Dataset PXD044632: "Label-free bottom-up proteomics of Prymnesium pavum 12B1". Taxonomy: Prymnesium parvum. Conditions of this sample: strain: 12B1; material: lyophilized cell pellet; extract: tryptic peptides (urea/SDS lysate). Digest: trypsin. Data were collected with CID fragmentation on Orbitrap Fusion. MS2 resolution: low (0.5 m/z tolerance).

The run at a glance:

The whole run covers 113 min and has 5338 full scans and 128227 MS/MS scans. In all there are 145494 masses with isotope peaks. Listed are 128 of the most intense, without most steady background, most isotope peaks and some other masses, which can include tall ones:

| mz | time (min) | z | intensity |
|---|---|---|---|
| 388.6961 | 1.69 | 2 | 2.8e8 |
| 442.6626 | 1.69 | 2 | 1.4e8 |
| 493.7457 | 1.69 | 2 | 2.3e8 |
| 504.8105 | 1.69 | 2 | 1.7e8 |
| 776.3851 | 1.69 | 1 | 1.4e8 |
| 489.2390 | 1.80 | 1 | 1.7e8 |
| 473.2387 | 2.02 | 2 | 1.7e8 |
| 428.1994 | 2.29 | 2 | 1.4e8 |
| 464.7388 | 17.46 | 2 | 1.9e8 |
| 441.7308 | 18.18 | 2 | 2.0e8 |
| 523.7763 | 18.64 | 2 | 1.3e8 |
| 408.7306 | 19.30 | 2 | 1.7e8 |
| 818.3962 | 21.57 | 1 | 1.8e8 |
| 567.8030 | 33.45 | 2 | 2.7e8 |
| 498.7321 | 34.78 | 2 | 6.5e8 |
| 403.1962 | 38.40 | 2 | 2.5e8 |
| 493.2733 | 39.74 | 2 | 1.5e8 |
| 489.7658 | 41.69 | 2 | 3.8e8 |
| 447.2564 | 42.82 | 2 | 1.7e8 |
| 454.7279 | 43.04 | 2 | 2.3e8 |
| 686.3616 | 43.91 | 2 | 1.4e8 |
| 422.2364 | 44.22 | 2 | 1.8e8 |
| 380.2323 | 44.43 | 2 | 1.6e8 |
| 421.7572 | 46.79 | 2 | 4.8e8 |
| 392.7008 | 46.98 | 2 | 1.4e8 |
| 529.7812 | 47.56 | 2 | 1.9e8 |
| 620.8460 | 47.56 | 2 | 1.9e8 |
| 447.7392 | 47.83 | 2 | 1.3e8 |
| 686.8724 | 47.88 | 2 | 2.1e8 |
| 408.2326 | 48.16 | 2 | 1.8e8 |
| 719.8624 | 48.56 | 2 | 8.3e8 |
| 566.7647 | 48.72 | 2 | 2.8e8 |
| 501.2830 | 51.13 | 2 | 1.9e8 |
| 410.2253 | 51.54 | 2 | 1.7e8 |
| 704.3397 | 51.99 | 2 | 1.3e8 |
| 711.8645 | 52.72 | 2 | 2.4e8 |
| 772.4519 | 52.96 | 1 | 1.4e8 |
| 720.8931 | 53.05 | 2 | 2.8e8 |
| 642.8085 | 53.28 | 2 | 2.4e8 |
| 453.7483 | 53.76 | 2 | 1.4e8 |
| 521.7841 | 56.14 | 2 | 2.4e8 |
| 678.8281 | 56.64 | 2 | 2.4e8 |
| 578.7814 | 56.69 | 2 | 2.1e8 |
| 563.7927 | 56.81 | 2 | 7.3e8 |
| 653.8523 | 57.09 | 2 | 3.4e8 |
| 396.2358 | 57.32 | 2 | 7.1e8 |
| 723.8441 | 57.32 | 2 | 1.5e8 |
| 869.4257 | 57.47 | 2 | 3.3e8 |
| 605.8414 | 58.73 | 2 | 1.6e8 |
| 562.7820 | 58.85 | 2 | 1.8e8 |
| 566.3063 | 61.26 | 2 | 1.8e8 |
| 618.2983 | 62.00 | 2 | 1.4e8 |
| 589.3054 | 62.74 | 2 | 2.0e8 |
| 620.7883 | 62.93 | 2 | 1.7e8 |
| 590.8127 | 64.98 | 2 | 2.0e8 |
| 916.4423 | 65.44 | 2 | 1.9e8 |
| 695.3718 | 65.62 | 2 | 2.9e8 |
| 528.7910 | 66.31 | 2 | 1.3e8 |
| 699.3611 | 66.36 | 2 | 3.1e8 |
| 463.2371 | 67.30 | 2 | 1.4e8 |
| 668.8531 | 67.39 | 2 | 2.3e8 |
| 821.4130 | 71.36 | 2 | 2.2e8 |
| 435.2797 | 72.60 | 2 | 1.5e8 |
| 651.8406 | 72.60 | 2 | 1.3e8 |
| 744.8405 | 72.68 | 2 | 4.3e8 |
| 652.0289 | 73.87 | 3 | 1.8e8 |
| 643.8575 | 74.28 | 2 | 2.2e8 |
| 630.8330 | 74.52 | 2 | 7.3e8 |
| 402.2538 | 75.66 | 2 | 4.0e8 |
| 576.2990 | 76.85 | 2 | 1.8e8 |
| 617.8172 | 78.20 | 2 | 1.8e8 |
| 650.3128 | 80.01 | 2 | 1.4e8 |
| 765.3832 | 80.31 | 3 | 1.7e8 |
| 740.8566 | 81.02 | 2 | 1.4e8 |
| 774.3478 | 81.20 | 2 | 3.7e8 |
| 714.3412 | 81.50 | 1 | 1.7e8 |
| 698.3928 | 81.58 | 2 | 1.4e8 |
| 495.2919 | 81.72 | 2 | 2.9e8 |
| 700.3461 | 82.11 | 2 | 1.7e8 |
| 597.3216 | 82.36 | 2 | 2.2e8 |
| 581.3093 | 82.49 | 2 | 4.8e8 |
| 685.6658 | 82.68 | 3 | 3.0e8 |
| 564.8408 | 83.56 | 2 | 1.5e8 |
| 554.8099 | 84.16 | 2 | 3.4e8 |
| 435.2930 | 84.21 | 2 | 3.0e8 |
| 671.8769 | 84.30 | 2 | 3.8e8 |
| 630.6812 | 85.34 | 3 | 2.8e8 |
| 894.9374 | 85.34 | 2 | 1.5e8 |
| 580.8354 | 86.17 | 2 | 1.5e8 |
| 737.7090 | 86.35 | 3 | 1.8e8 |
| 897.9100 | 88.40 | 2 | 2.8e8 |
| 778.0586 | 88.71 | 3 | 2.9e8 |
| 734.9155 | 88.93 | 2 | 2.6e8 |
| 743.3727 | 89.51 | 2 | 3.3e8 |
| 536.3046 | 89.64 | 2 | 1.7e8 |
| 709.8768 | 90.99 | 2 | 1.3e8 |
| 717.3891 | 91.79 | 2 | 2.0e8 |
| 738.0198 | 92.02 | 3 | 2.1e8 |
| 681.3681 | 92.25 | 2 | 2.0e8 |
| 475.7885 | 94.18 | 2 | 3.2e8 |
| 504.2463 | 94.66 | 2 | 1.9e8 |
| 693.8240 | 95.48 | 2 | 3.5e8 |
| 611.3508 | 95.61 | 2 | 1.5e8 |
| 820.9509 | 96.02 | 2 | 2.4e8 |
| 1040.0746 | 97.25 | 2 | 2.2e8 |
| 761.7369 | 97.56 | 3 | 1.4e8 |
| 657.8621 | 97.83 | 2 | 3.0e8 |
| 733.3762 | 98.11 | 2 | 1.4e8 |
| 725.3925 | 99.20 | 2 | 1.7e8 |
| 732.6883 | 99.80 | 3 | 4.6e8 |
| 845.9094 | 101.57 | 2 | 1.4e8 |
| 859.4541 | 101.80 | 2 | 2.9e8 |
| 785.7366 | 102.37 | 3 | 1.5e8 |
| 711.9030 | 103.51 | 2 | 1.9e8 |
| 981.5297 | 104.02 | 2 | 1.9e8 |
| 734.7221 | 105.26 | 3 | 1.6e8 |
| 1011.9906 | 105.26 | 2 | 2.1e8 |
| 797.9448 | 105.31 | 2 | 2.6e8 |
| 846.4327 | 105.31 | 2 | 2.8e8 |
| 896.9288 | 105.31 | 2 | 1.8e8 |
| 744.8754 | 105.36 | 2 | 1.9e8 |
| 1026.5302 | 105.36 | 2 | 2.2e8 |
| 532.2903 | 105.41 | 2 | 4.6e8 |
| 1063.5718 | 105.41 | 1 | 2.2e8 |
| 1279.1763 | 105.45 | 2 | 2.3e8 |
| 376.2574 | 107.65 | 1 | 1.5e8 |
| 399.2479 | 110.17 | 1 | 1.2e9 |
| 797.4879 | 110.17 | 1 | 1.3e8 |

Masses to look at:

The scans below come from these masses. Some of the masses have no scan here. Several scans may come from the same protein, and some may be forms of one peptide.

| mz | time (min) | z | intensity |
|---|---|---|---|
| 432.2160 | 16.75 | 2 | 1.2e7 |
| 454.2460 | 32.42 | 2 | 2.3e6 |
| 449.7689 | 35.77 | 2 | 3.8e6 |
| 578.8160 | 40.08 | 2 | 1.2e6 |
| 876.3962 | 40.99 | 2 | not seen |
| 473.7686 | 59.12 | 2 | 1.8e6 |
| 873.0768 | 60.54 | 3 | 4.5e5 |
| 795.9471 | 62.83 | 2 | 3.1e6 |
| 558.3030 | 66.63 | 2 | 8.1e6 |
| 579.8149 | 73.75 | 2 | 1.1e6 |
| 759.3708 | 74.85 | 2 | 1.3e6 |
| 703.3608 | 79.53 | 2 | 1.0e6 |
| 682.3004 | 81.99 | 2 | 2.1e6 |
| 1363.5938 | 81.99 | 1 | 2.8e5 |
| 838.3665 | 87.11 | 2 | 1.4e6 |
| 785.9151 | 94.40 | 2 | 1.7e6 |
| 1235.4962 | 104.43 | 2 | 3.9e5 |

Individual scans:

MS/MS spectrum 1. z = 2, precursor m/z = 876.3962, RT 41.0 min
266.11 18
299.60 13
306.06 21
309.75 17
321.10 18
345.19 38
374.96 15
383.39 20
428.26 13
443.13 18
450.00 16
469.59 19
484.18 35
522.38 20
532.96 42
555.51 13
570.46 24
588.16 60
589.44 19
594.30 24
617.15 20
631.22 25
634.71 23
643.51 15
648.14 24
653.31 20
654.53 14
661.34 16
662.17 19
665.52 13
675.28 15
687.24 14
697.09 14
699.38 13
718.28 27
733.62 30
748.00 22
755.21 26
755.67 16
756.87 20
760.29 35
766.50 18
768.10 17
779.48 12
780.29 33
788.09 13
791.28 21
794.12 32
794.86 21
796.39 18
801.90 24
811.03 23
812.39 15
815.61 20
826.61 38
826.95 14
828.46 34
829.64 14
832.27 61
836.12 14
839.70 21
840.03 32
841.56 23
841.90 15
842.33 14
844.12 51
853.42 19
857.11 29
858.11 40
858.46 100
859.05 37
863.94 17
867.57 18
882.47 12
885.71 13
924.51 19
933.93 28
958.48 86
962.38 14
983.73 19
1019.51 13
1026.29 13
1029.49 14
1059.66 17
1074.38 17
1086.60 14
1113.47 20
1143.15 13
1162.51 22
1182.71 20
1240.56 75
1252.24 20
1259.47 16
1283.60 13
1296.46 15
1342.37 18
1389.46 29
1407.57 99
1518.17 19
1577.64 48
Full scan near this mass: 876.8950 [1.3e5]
Proposed peptide: (pyro)-QRDEPGGAPAGGSEDGIR
How sure: 0.99
Lower-ranked matches: none close
Interpreted peaks: y3 = 345.19 | a4 = 484.18 | b8 = 794.12 | precursor-H2O++ = 867.57 | y10 = 958.48 | b10 = 962.38 | b11 = 1019.51 | y11 = 1029.49 | y12 = 1086.60 | y14 = 1240.56 | b15-H2O = 1389.46 | b15 = 1407.57 | b17 = 1577.64

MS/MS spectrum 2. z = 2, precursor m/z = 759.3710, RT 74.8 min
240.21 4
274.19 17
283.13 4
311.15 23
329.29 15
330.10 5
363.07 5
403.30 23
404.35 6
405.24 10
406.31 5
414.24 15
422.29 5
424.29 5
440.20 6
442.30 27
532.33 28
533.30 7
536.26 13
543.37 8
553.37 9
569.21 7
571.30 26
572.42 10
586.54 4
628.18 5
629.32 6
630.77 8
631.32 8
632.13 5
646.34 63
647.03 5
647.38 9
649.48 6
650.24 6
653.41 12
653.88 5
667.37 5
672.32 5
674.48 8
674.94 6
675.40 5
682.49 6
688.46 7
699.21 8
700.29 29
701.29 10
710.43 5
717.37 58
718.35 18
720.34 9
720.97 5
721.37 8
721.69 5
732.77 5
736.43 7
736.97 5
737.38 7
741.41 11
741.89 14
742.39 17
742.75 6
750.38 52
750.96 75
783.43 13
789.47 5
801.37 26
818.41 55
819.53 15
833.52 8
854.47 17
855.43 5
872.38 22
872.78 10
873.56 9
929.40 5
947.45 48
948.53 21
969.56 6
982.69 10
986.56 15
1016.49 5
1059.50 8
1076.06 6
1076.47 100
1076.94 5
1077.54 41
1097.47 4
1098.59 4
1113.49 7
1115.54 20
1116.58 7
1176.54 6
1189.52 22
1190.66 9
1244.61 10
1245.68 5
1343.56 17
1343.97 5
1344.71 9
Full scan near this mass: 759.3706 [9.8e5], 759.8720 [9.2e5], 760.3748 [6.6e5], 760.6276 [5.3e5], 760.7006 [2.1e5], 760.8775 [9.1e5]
Proposed peptide: GLSAIEETANEEVR
How sure: 0.99
Lower-ranked matches: none close
Interpreted peaks: b3-H2O = 240.21 | y2 = 274.19 | b4-H2O = 311.15 | b4 = 329.29 | y3 = 403.30 | y3 iso1 = 404.35 | a5 = 414.24 | b5-H2O = 424.29 | b5 = 442.30 | y4 = 532.33 | y4 iso1 = 533.30 | a6 = 543.37 | b6-H2O = 553.37 | b6 = 571.30 | b6 iso1 = 572.42 | y5-NH3 = 629.32 | y11++ = 630.77 | y5 = 646.34 | a7 = 672.32 | y12++ = 674.48 | b7 or y6-NH3 = 700.29 | y6 = 717.37 | y6 iso1 = 718.35 | precursor-H2O++ = 750.38 | b8-H2O = 783.43 | b8 = 801.37 | y7 = 818.41 | y7 iso1 = 819.53 | b9-H2O = 854.47 | b9-H2O iso1 = 855.43 | b9 = 872.38 | y8-H2O = 929.40 | y8 = 947.45 | y8 iso1 = 948.53 | b10 = 986.56 | y9-NH3 = 1059.50 | y9 = 1076.47 | b11-H2O = 1097.47 | b11-NH3 = 1098.59 | b11 = 1115.54 | b11 iso1 = 1116.58 | y10 = 1189.52 | y10 iso1 = 1190.66 | b12 = 1244.61 | b12 iso1 = 1245.68 | b13 = 1343.56

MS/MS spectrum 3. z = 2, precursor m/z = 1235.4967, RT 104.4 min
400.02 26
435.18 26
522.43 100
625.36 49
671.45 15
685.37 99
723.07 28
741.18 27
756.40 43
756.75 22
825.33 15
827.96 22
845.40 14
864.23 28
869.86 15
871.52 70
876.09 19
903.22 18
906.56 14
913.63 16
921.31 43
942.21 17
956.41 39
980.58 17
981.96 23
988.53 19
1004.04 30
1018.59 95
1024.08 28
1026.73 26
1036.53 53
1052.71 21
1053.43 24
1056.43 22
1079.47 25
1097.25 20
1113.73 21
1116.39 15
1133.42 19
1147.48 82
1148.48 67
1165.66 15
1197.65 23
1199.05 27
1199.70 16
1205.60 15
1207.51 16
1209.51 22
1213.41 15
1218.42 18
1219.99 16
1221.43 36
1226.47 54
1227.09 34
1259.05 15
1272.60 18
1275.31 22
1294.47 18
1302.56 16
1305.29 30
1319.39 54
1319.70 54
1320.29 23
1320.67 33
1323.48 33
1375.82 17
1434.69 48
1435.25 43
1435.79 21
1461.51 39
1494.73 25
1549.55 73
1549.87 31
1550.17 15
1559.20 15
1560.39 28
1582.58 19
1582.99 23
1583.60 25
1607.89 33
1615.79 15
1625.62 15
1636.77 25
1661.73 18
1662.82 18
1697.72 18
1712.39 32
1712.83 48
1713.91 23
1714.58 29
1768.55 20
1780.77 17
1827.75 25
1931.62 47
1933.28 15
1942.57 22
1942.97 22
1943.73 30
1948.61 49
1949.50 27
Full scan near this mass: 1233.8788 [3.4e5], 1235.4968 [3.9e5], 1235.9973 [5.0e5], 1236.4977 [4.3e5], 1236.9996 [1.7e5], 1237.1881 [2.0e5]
Proposed peptide: QAAEQDDYDDGDEFDAYSFIR
How sure: 0.99
Lower-ranked matches: none close
Interpreted peaks: b4 = 400.02 | y3 = 435.18 | y4 = 522.43 | b6-H2O = 625.36 | y5 = 685.37 | b7-NH3 = 741.18 | y6 = 756.40 | y7 = 871.52 | b8-H2O = 903.22 | b8 = 921.31 | y8 = 1018.59 | b9 = 1036.53 | b10-H2O = 1133.42 | y9 = 1147.48 | y9 iso1 = 1148.48 | precursor-H2O++ = 1226.47 | y11-NH3 = 1302.56 | y11 = 1319.70 | b12 = 1323.48 | y12 = 1434.69 | y13 = 1549.55 | b14-NH3 = 1582.58 | b15-NH3 = 1697.72 | y14 = 1712.83 | y14 iso1 = 1713.91 | b15 = 1714.58 | b16-NH3 = 1768.55 | y15 = 1827.75 | y16 = 1942.97 | b17 = 1948.61 | b17 iso1 = 1949.50

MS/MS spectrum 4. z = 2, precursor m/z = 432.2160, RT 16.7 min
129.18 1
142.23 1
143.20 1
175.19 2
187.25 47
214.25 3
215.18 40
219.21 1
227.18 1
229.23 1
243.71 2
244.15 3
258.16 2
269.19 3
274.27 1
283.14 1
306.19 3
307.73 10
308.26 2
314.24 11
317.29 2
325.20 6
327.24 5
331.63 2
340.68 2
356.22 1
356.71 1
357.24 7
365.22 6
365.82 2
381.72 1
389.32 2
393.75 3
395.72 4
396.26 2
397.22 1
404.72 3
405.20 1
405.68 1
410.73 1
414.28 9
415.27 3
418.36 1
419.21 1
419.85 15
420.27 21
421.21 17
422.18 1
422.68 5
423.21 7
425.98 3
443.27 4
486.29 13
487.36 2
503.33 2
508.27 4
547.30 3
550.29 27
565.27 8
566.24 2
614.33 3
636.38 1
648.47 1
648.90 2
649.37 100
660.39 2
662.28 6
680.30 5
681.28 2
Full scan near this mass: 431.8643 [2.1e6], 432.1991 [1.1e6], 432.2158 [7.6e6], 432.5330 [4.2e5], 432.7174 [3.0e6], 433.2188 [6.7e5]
Proposed peptide: TLVEGC(cam)GK
How sure: 0.99
Lower-ranked matches: none close
Interpreted peaks: a2 = 187.25 | b2 = 215.18 | b3 = 314.24 | y6++ = 325.20 | y4 = 421.21 | y4 iso1 = 422.18 | b4 = 443.27 | y5 = 550.29 | y6 = 649.37 | b6 = 660.39

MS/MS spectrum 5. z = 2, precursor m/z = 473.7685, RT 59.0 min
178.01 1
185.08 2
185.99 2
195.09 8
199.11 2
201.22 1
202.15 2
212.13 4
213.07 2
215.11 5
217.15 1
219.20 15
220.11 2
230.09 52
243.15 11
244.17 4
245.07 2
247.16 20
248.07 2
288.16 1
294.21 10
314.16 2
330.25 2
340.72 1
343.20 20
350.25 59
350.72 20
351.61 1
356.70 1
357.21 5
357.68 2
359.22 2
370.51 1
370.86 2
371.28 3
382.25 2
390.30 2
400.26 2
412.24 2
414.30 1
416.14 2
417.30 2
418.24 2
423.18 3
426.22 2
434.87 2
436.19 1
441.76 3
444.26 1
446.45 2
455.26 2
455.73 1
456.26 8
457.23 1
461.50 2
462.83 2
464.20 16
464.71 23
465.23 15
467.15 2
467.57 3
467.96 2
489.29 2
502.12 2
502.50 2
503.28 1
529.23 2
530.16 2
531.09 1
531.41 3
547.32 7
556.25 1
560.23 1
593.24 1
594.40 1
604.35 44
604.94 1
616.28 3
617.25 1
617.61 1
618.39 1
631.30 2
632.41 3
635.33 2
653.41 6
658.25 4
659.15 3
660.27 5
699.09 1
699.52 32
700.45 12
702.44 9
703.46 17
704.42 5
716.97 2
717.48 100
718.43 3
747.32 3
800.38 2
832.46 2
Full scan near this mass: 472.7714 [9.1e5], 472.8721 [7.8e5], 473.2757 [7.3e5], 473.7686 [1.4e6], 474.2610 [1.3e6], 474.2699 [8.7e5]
Proposed peptide: TQLGPGVFK
How sure: 0.99
Lower-ranked matches: none close
Interpreted peaks: b2-H2O = 212.13 | b2 = 230.09 | y2 = 294.21 | b3 = 343.20 | y7++ = 359.22 | b4 = 400.26 | precursor-H2O++ = 464.71 | y5 = 547.32 | y6 = 604.35 | b7 = 653.41 | y7 = 717.48 | y7 iso1 = 718.43

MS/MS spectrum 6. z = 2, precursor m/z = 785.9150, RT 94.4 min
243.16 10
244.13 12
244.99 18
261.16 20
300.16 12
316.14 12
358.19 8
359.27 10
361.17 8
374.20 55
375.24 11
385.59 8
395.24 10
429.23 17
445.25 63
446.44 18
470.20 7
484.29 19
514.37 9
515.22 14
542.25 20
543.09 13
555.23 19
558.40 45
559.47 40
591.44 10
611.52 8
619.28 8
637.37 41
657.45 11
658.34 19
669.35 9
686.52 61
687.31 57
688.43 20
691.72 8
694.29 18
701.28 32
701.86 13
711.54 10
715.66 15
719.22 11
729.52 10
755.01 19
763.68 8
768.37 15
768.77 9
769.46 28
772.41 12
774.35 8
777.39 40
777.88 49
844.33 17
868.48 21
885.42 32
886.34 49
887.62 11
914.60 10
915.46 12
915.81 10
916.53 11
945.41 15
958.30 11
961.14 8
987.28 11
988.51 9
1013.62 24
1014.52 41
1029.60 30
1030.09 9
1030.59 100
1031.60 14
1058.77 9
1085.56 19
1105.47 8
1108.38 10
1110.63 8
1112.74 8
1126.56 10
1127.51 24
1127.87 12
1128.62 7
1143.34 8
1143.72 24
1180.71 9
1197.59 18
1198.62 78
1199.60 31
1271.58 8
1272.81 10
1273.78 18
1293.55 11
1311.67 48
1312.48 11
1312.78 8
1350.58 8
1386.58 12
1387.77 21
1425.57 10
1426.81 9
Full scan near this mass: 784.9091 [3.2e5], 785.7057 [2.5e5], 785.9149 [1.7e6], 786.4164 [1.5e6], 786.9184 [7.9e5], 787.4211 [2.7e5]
Proposed peptide: IADELDEVQLALNK
How sure: 0.99
Lower-ranked matches: none close
Interpreted peaks: y2-H2O = 243.16 | y2-NH3 = 244.13 | y2 = 261.16 | b3 = 300.16 | y3 = 374.20 | y3 iso1 = 375.24 | b4 = 429.23 | y4 = 445.25 | y4 iso1 = 446.44 | a5 = 514.37 | b5 = 542.25 | y5 = 558.40 | b6 = 657.45 | y6 = 686.52 | y13++ = 729.52 | precursor-H2O++ = 777.39 | precursor-NH3++ = 777.88 | b8 = 885.42 | y8 = 914.60 | b9 = 1013.62 | y9 = 1029.60 | b10 = 1126.56 | b11 = 1197.59 | y11 = 1271.58 | y12 = 1386.58

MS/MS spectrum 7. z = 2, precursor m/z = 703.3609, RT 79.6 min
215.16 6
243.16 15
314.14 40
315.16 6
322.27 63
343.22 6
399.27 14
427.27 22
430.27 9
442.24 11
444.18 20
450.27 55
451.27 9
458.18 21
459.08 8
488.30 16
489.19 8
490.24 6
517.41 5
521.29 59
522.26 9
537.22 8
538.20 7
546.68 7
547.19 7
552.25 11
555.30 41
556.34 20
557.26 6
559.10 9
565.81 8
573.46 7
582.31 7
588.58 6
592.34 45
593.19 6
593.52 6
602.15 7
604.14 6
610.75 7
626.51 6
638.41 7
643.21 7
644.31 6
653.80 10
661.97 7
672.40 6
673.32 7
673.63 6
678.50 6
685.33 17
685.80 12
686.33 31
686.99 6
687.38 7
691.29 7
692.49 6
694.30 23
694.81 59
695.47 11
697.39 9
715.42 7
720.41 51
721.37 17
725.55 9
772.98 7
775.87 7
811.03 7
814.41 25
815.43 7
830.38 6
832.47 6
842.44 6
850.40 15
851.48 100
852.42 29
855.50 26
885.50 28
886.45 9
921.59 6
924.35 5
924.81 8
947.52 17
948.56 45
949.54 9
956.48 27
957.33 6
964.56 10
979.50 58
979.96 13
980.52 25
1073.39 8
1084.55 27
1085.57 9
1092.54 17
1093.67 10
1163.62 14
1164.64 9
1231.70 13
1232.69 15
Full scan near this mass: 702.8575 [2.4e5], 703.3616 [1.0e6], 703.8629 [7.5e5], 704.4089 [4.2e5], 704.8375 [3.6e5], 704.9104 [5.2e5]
Proposed peptide: IEALQMQAAQFR
How sure: 0.99
Lower-ranked matches: none close
Interpreted peaks: a2 = 215.16 | b2 = 243.16 | b3 = 314.14 | y2 = 322.27 | a4 = 399.27 | b4 = 427.27 | y3 = 450.27 | y3 iso1 = 451.27 | y4 = 521.29 | y4 iso1 = 522.26 | b5-H2O = 537.22 | b5 = 555.30 | b5 iso1 = 556.34 | y10++ = 582.31 | y5 = 592.34 | y5 iso1 = 593.19 | b6 = 686.33 | precursor-H2O++ = 694.81 | y6 = 720.41 | y6 iso1 = 721.37 | b7 = 814.41 | b7 iso1 = 815.43 | y7 = 851.48 | y7 iso1 = 852.42 | b8 = 885.50 | b8 iso1 = 886.45 | b9 = 956.48 | b9 iso1 = 957.33 | y8 = 979.50 | b10 = 1084.55 | b10 iso1 = 1085.57 | y9 = 1092.54 | y9 iso1 = 1093.67 | y10 = 1163.62 | y10 iso1 = 1164.64 | b11 = 1231.70

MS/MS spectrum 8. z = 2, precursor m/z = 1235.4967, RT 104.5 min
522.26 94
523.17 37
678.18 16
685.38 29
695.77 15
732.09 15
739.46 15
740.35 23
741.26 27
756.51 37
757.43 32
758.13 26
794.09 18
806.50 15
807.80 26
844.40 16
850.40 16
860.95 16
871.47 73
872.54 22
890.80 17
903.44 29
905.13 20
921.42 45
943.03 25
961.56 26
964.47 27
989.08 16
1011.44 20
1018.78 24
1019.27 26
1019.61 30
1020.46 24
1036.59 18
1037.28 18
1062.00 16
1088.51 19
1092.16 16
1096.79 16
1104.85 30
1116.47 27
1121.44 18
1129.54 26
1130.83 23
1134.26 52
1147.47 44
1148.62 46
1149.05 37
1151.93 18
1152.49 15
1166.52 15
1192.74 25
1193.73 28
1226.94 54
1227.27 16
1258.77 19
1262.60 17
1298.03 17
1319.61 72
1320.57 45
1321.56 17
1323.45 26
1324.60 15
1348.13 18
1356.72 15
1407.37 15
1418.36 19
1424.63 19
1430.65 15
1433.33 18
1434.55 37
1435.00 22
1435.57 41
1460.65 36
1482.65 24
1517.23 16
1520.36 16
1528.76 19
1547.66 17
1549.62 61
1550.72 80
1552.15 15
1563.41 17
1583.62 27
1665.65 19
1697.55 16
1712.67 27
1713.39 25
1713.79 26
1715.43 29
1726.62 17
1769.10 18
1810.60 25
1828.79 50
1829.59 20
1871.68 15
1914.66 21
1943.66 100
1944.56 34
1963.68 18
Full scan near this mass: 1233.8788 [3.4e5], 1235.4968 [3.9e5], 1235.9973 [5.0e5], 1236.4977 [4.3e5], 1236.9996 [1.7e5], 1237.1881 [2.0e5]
The same precursor as scan 3 and at about the same time. Recurring here: that scan's y5, y6, y7, y9, y11, y12, y13 and y14.
Proposed peptide: QAAEQDDYDDGDEFDAYSFIR
How sure: 0.99
Lower-ranked matches: none close
Interpreted peaks: y4 = 522.26 | y4 iso1 = 523.17 | y5 = 685.38 | b7-H2O = 740.35 | b7-NH3 = 741.26 | y6 = 756.51 | y7 = 871.47 | y7 iso1 = 872.54 | b8-H2O = 903.44 | b8 = 921.42 | b9-NH3 = 1019.27 | y9-H2O = 1129.54 | y9 = 1147.47 | precursor-H2O++ = 1226.94 | y10 = 1262.60 | y11 = 1319.61 | y11 iso1 = 1320.57 | b12 = 1323.45 | b12 iso1 = 1324.60 | y12 = 1434.55 | y13 = 1549.62 | b15-NH3 = 1697.55 | y14 = 1712.67

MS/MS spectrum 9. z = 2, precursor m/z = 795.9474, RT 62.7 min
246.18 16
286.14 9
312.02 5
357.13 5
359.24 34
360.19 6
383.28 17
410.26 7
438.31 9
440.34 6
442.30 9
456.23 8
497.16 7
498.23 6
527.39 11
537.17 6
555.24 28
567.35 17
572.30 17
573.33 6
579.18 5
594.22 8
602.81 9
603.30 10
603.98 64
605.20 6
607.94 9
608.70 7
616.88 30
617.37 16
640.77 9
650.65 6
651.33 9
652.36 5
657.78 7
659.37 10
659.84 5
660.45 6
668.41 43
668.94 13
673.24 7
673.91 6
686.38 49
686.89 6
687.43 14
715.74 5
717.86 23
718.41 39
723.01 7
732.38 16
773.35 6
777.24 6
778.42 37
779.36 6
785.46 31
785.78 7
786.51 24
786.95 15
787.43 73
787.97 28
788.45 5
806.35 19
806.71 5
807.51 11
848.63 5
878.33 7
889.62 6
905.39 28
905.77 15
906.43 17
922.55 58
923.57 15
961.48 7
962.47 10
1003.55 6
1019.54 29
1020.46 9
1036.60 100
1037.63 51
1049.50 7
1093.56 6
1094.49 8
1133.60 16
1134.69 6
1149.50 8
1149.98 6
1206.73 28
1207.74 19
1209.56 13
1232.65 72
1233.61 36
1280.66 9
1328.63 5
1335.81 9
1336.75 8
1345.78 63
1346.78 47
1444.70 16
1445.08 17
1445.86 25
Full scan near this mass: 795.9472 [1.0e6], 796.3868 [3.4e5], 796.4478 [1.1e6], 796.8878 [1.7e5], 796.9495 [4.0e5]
Proposed peptide: no confident match

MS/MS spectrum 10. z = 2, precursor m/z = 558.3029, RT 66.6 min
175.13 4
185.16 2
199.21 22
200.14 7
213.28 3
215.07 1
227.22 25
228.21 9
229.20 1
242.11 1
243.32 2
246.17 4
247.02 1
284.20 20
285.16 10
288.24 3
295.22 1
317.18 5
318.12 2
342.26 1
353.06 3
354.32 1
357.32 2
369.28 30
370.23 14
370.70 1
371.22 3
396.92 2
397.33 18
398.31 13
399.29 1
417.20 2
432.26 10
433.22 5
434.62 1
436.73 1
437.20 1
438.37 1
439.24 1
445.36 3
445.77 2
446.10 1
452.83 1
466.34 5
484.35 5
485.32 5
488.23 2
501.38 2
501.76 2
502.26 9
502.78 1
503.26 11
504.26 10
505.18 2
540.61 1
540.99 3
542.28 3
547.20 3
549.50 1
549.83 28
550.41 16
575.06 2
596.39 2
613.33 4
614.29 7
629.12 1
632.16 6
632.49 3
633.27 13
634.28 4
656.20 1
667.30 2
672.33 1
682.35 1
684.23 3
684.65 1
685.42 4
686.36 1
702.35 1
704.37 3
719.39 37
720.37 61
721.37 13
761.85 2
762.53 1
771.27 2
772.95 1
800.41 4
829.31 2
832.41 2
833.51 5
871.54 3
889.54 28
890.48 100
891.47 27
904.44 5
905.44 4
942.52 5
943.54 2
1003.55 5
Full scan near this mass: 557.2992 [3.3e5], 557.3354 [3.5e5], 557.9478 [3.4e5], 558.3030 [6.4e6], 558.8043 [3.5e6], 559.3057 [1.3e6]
Proposed peptide: ILGLSEADAAR
How sure: 0.99
Lower-ranked matches: none close
Interpreted peaks: y1 = 175.13 | a2 = 199.21 | b2 = 227.22 | y2 = 246.17 | b3 = 284.20 | y3 = 317.18 | a4 = 369.28 | b4 = 397.33 | y4 = 432.26 | y9++ = 445.36 | b5-H2O = 466.34 | b5 = 484.35 | y5-H2O = 485.32 | y10++ = 502.26 | y5 = 503.26 | b6 = 613.33 | y6-H2O = 614.29 | y7 = 719.39 | y8 = 832.41 | y9-H2O = 871.54 | y9 = 889.54

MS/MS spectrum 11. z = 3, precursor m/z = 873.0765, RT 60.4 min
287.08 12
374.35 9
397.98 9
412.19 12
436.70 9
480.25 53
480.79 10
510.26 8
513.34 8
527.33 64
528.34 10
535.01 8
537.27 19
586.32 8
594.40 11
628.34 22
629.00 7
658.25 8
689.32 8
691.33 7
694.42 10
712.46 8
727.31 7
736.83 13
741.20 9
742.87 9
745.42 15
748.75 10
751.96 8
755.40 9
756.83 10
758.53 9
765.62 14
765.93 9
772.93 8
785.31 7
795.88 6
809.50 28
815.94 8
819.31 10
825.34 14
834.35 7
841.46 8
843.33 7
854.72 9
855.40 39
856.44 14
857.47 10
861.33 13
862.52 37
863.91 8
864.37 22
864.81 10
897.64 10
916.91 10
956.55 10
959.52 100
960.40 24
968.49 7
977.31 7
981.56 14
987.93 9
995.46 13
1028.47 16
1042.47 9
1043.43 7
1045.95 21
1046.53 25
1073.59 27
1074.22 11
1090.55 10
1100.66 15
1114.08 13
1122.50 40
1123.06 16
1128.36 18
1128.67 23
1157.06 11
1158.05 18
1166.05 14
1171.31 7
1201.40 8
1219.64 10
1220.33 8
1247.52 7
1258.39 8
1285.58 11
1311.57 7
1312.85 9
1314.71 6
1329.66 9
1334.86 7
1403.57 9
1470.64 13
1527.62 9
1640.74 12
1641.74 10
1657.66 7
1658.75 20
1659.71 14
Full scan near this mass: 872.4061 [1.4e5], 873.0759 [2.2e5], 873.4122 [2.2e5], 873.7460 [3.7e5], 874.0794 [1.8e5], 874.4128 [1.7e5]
Proposed peptide: (ac)-MLSPGKEEVDNSSQNPPHTPASPR
How sure: 0.99
Lower-ranked matches: none close
Interpreted peaks: b2 = 287.08 | y9++ = 480.25 | y5 = 527.33 | y10++ = 537.27 | y6 = 628.34 | y14++ = 745.42 | b14++ = 772.93 | b7 = 785.31 | y8 = 862.52 | y17++ = 916.91 | y9 = 959.52 | y9 iso1 = 960.40 | y18++ = 981.56 | b18++ or b9-H2O = 995.46 | b19++ or y19++ = 1045.95 | y10 = 1073.59 | y20++ = 1074.22 | y21++ = 1122.50 | b10 = 1128.67 | y22++ = 1166.05 | b12-H2O = 1311.57 | b12 = 1329.66 | b15-H2O = 1640.74 | b15-H2O iso1 = 1641.74 | b15 = 1658.75 | b15 iso1 = 1659.71

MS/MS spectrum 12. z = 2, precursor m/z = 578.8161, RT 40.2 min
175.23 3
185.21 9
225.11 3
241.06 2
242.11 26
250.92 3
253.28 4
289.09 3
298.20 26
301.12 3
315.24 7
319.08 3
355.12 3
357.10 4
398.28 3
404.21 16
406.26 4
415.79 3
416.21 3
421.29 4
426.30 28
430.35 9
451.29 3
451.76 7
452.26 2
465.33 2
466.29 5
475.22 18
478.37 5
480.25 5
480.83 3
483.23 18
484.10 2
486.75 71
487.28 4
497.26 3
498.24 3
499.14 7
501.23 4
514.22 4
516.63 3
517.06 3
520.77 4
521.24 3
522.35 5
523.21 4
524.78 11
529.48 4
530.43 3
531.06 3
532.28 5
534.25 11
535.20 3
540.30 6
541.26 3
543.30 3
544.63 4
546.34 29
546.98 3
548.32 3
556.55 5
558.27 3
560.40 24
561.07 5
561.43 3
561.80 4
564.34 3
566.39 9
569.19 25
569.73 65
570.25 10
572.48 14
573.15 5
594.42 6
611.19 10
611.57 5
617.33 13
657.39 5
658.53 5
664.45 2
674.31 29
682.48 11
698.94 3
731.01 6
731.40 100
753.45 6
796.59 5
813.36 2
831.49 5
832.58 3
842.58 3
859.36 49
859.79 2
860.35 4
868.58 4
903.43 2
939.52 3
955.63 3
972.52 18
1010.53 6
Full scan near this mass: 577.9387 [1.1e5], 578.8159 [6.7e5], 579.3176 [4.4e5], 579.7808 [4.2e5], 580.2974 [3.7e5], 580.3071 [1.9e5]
Proposed peptide: ALLQGGAAADAAK
How sure: 0.99
Lower-ranked matches: none close
Interpreted peaks: b2 = 185.21 | y3 = 289.09 | b3 = 298.20 | a4 = 398.28 | y4 = 404.21 | b4 = 426.30 | y10++ = 430.35 | b5-H2O = 465.33 | b5-NH3 = 466.29 | y5 = 475.22 | b5 = 483.23 | b5 iso1 = 484.10 | y11++ = 486.75 | b6-H2O = 522.35 | b6 = 540.30 | b6 iso1 = 541.26 | y6 = 546.34 | precursor-H2O++ = 569.73 | b7-NH3 = 594.42 | y7 = 617.33 | b8-H2O = 664.45 | y8 = 674.31 | b8 = 682.48 | y9 = 731.40 | b9 = 753.45 | y10 = 859.36 | b11 = 939.52 | y11 = 972.52 | b12 = 1010.53

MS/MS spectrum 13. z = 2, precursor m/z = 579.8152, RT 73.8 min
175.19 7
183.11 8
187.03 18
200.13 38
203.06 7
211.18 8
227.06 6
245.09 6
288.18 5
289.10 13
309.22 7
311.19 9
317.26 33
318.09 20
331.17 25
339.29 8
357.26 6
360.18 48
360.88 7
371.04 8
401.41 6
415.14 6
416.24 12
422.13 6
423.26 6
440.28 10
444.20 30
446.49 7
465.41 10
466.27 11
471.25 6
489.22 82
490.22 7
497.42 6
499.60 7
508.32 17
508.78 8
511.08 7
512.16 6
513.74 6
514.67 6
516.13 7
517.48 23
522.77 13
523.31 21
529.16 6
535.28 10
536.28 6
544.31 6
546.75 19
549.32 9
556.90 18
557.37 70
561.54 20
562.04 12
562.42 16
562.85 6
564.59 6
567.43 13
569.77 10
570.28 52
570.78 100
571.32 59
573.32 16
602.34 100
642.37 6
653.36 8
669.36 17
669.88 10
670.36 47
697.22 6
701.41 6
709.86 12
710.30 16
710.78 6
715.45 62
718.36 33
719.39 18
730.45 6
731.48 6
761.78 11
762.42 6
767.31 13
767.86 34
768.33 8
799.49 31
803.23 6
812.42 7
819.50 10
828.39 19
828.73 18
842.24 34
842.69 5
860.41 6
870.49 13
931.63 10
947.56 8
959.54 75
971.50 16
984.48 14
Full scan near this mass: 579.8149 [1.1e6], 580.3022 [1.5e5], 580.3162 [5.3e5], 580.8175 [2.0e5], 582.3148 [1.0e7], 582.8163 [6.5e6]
Proposed peptide: AQMLLLEANR
How sure: 0.99
Lower-ranked matches: none close
Interpreted peaks: y1 = 175.19 | b2-NH3 = 183.11 | b2 = 200.13 | y2 = 289.10 | b3 = 331.17 | y3 = 360.18 | a4 = 416.24 | b4 = 444.20 | y4 = 489.22 | y4 iso1 = 490.22 | y9++ = 544.31 | b5 = 557.37 | precursor-H2O++ = 570.78 | y5 = 602.34 | a6 = 642.37 | b6-NH3 = 653.36 | b6 = 670.36 | y6 = 715.45 | b7 = 799.49 | y7 = 828.39 | b8 = 870.49 | y8 = 959.54 | b9 = 984.48

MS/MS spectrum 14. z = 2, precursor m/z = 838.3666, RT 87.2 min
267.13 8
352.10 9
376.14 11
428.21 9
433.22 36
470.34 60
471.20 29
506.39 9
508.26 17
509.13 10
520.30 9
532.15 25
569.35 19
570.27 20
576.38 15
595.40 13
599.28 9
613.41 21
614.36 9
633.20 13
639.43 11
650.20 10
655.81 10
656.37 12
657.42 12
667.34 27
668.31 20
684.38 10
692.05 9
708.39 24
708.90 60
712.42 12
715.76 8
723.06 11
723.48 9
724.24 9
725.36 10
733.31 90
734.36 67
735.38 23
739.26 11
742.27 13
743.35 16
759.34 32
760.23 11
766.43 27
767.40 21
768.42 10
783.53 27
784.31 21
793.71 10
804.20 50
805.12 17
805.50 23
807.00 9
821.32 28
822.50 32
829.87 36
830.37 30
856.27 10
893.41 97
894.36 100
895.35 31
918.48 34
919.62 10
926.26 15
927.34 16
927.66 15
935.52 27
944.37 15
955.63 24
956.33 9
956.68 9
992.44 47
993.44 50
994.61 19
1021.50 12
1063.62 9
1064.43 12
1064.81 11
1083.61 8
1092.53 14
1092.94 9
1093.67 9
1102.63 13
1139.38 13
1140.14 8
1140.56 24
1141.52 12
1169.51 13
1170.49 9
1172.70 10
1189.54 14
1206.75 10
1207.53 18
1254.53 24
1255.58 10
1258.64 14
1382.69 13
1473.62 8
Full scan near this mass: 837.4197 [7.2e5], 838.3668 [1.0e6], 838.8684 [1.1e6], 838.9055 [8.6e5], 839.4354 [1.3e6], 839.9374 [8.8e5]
Proposed peptide: FFGANFVC(cam)PQC(cam)GSGK
How sure: 0.90
Lower-ranked matches: none close
Interpreted peaks: a2 = 267.13 | b3 = 352.10 | y5 = 508.26 | b5-NH3 = 520.30 | a6 = 656.37 | b6-NH3 = 667.34 | b6 = 684.38 | y7 = 733.31 | b7-NH3 = 766.43 | b7 = 783.53 | y8 = 893.41 | y9 = 992.44 | y10 = 1139.38

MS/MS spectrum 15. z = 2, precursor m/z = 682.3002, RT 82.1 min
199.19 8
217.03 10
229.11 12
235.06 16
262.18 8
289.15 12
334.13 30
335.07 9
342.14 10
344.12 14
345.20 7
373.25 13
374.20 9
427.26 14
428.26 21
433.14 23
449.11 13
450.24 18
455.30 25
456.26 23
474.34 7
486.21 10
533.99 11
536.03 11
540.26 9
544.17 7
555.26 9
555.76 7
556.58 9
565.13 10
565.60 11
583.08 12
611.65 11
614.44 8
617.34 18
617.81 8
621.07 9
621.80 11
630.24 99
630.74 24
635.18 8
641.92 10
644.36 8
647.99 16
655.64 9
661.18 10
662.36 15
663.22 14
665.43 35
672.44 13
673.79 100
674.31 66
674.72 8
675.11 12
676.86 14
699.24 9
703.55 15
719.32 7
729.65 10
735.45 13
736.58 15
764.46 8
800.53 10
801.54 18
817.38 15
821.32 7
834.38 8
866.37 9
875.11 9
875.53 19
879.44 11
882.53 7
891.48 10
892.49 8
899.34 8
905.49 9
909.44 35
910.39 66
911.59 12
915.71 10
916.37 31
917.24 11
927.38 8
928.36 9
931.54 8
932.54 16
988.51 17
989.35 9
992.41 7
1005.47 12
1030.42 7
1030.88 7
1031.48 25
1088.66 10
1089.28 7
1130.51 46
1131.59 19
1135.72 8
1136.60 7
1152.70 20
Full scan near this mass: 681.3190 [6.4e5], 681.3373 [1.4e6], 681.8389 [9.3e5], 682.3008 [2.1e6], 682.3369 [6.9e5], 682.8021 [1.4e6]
Proposed peptide: DAFVDNGPVDVES
How sure: 0.90
Lower-ranked matches: none close
Interpreted peaks: y2-H2O = 217.03 | y2 = 235.06 | b3 or y3 = 334.13 | b4 = 433.14 | y4 = 449.11 | b6 = 662.36 | b7 = 719.32 | y9 = 931.54

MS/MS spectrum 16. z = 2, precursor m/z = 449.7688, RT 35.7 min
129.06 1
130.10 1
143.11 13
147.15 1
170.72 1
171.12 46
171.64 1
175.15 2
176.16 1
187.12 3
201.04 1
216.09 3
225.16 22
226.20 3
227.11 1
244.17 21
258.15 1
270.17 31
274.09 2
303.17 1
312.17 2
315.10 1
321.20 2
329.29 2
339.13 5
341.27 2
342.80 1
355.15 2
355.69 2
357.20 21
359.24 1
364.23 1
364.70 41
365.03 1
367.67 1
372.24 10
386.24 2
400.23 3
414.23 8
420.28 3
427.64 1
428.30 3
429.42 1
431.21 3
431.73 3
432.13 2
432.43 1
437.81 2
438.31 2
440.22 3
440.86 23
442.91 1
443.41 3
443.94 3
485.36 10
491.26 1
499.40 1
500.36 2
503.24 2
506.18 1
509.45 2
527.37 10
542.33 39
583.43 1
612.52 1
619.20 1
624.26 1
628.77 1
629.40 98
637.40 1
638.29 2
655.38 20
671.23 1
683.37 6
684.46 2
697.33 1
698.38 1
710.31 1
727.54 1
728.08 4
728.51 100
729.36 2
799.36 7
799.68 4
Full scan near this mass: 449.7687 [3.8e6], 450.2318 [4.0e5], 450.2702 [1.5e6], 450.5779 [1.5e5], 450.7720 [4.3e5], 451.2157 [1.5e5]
Proposed peptide: VAVSGLQPK
How sure: 0.99
Lower-ranked matches: none close
Interpreted peaks: a2 = 143.11 | b2 = 171.12 | y2 = 244.17 | b3 = 270.17 | a4 = 329.29 | b4-H2O = 339.13 | b4 = 357.20 | y7++ = 364.70 | y3 = 372.24 | a5 = 386.24 | y8++ = 400.23 | b5 = 414.23 | precursor-H2O++ = 440.86 | y4 = 485.36 | b6 = 527.37 | y5 = 542.33 | y6 = 629.40 | b7 = 655.38 | y7 = 728.51 | y7 iso1 = 729.36

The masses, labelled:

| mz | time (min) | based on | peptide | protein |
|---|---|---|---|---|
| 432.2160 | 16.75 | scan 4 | TLVEGC(cam)GK | Malate dehydrogenase (A0AB34IXR5) |
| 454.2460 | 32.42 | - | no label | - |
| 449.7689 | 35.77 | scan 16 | VAVSGLQPK | Rubredoxin-like domain-containing protein (A0AB34JP58) |
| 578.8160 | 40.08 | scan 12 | ALLQGGAAADAAK | Protein kinase domain-containing protein (A0AB34K454) |
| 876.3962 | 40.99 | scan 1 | (pyro)-QRDEPGGAPAGGSEDGIR | NYN domain-containing protein (A0AB34IN28) |
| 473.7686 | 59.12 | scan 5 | TQLGPGVFK | Rubredoxin-like domain-containing protein (A0AB34JP58) |
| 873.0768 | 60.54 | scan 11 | (ac)-MLSPGKEEVDNSSQNPPHTPASPR | FCP1 homology domain-containing protein (A0AB34IS25) |
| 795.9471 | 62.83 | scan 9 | no label | - |
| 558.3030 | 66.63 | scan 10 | ILGLSEADAAR | Rubredoxin-like domain-containing protein (A0AB34JP58) |
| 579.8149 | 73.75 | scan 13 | AQMLLLEANR | Protein kinase domain-containing protein (A0AB34K454) |
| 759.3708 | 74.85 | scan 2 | GLSAIEETANEEVR | Protein kinase domain-containing protein (A0AB34K454) |
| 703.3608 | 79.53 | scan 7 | IEALQMQAAQFR | Protein kinase domain-containing protein (A0AB34K454) |
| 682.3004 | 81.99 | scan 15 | DAFVDNGPVDVES | Rubredoxin-like domain-containing protein (A0AB34JP58) |
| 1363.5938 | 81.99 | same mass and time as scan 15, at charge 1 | DAFVDNGPVDVES | Rubredoxin-like domain-containing protein (A0AB34JP58) |
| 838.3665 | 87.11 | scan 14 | FFGANFVC(cam)PQC(cam)GSGK | Rubredoxin-like domain-containing protein (A0AB34JP58) |
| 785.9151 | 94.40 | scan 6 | IADELDEVQLALNK | Protein kinase domain-containing protein (A0AB34K454) |
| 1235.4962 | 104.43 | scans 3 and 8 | QAAEQDDYDDGDEFDAYSFIR | FCP1 homology domain-containing protein (A0AB34IS25) |

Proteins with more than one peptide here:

- Scans 2, 6, 7, 12 and 13: 5 peptides of Protein kinase domain-containing protein (AB1Y20_015849, A0AB34K454). These scans cover residues 139-151, 281-292 and 518-555 of its 1267 residues.
- Scans 3, 8 and 11: 2 peptides of FCP1 homology domain-containing protein (AB1Y20_010666, A0AB34IS25). These scans cover residues 1-24 and 158-178 of its 380 residues.
- Scans 5, 10, 14, 15 and 16: 5 peptides of Rubredoxin-like domain-containing protein (AB1Y20_018277, A0AB34JP58). These scans cover residues 60-68, 151-159, 278-288 and 382-409 of its 409 residues.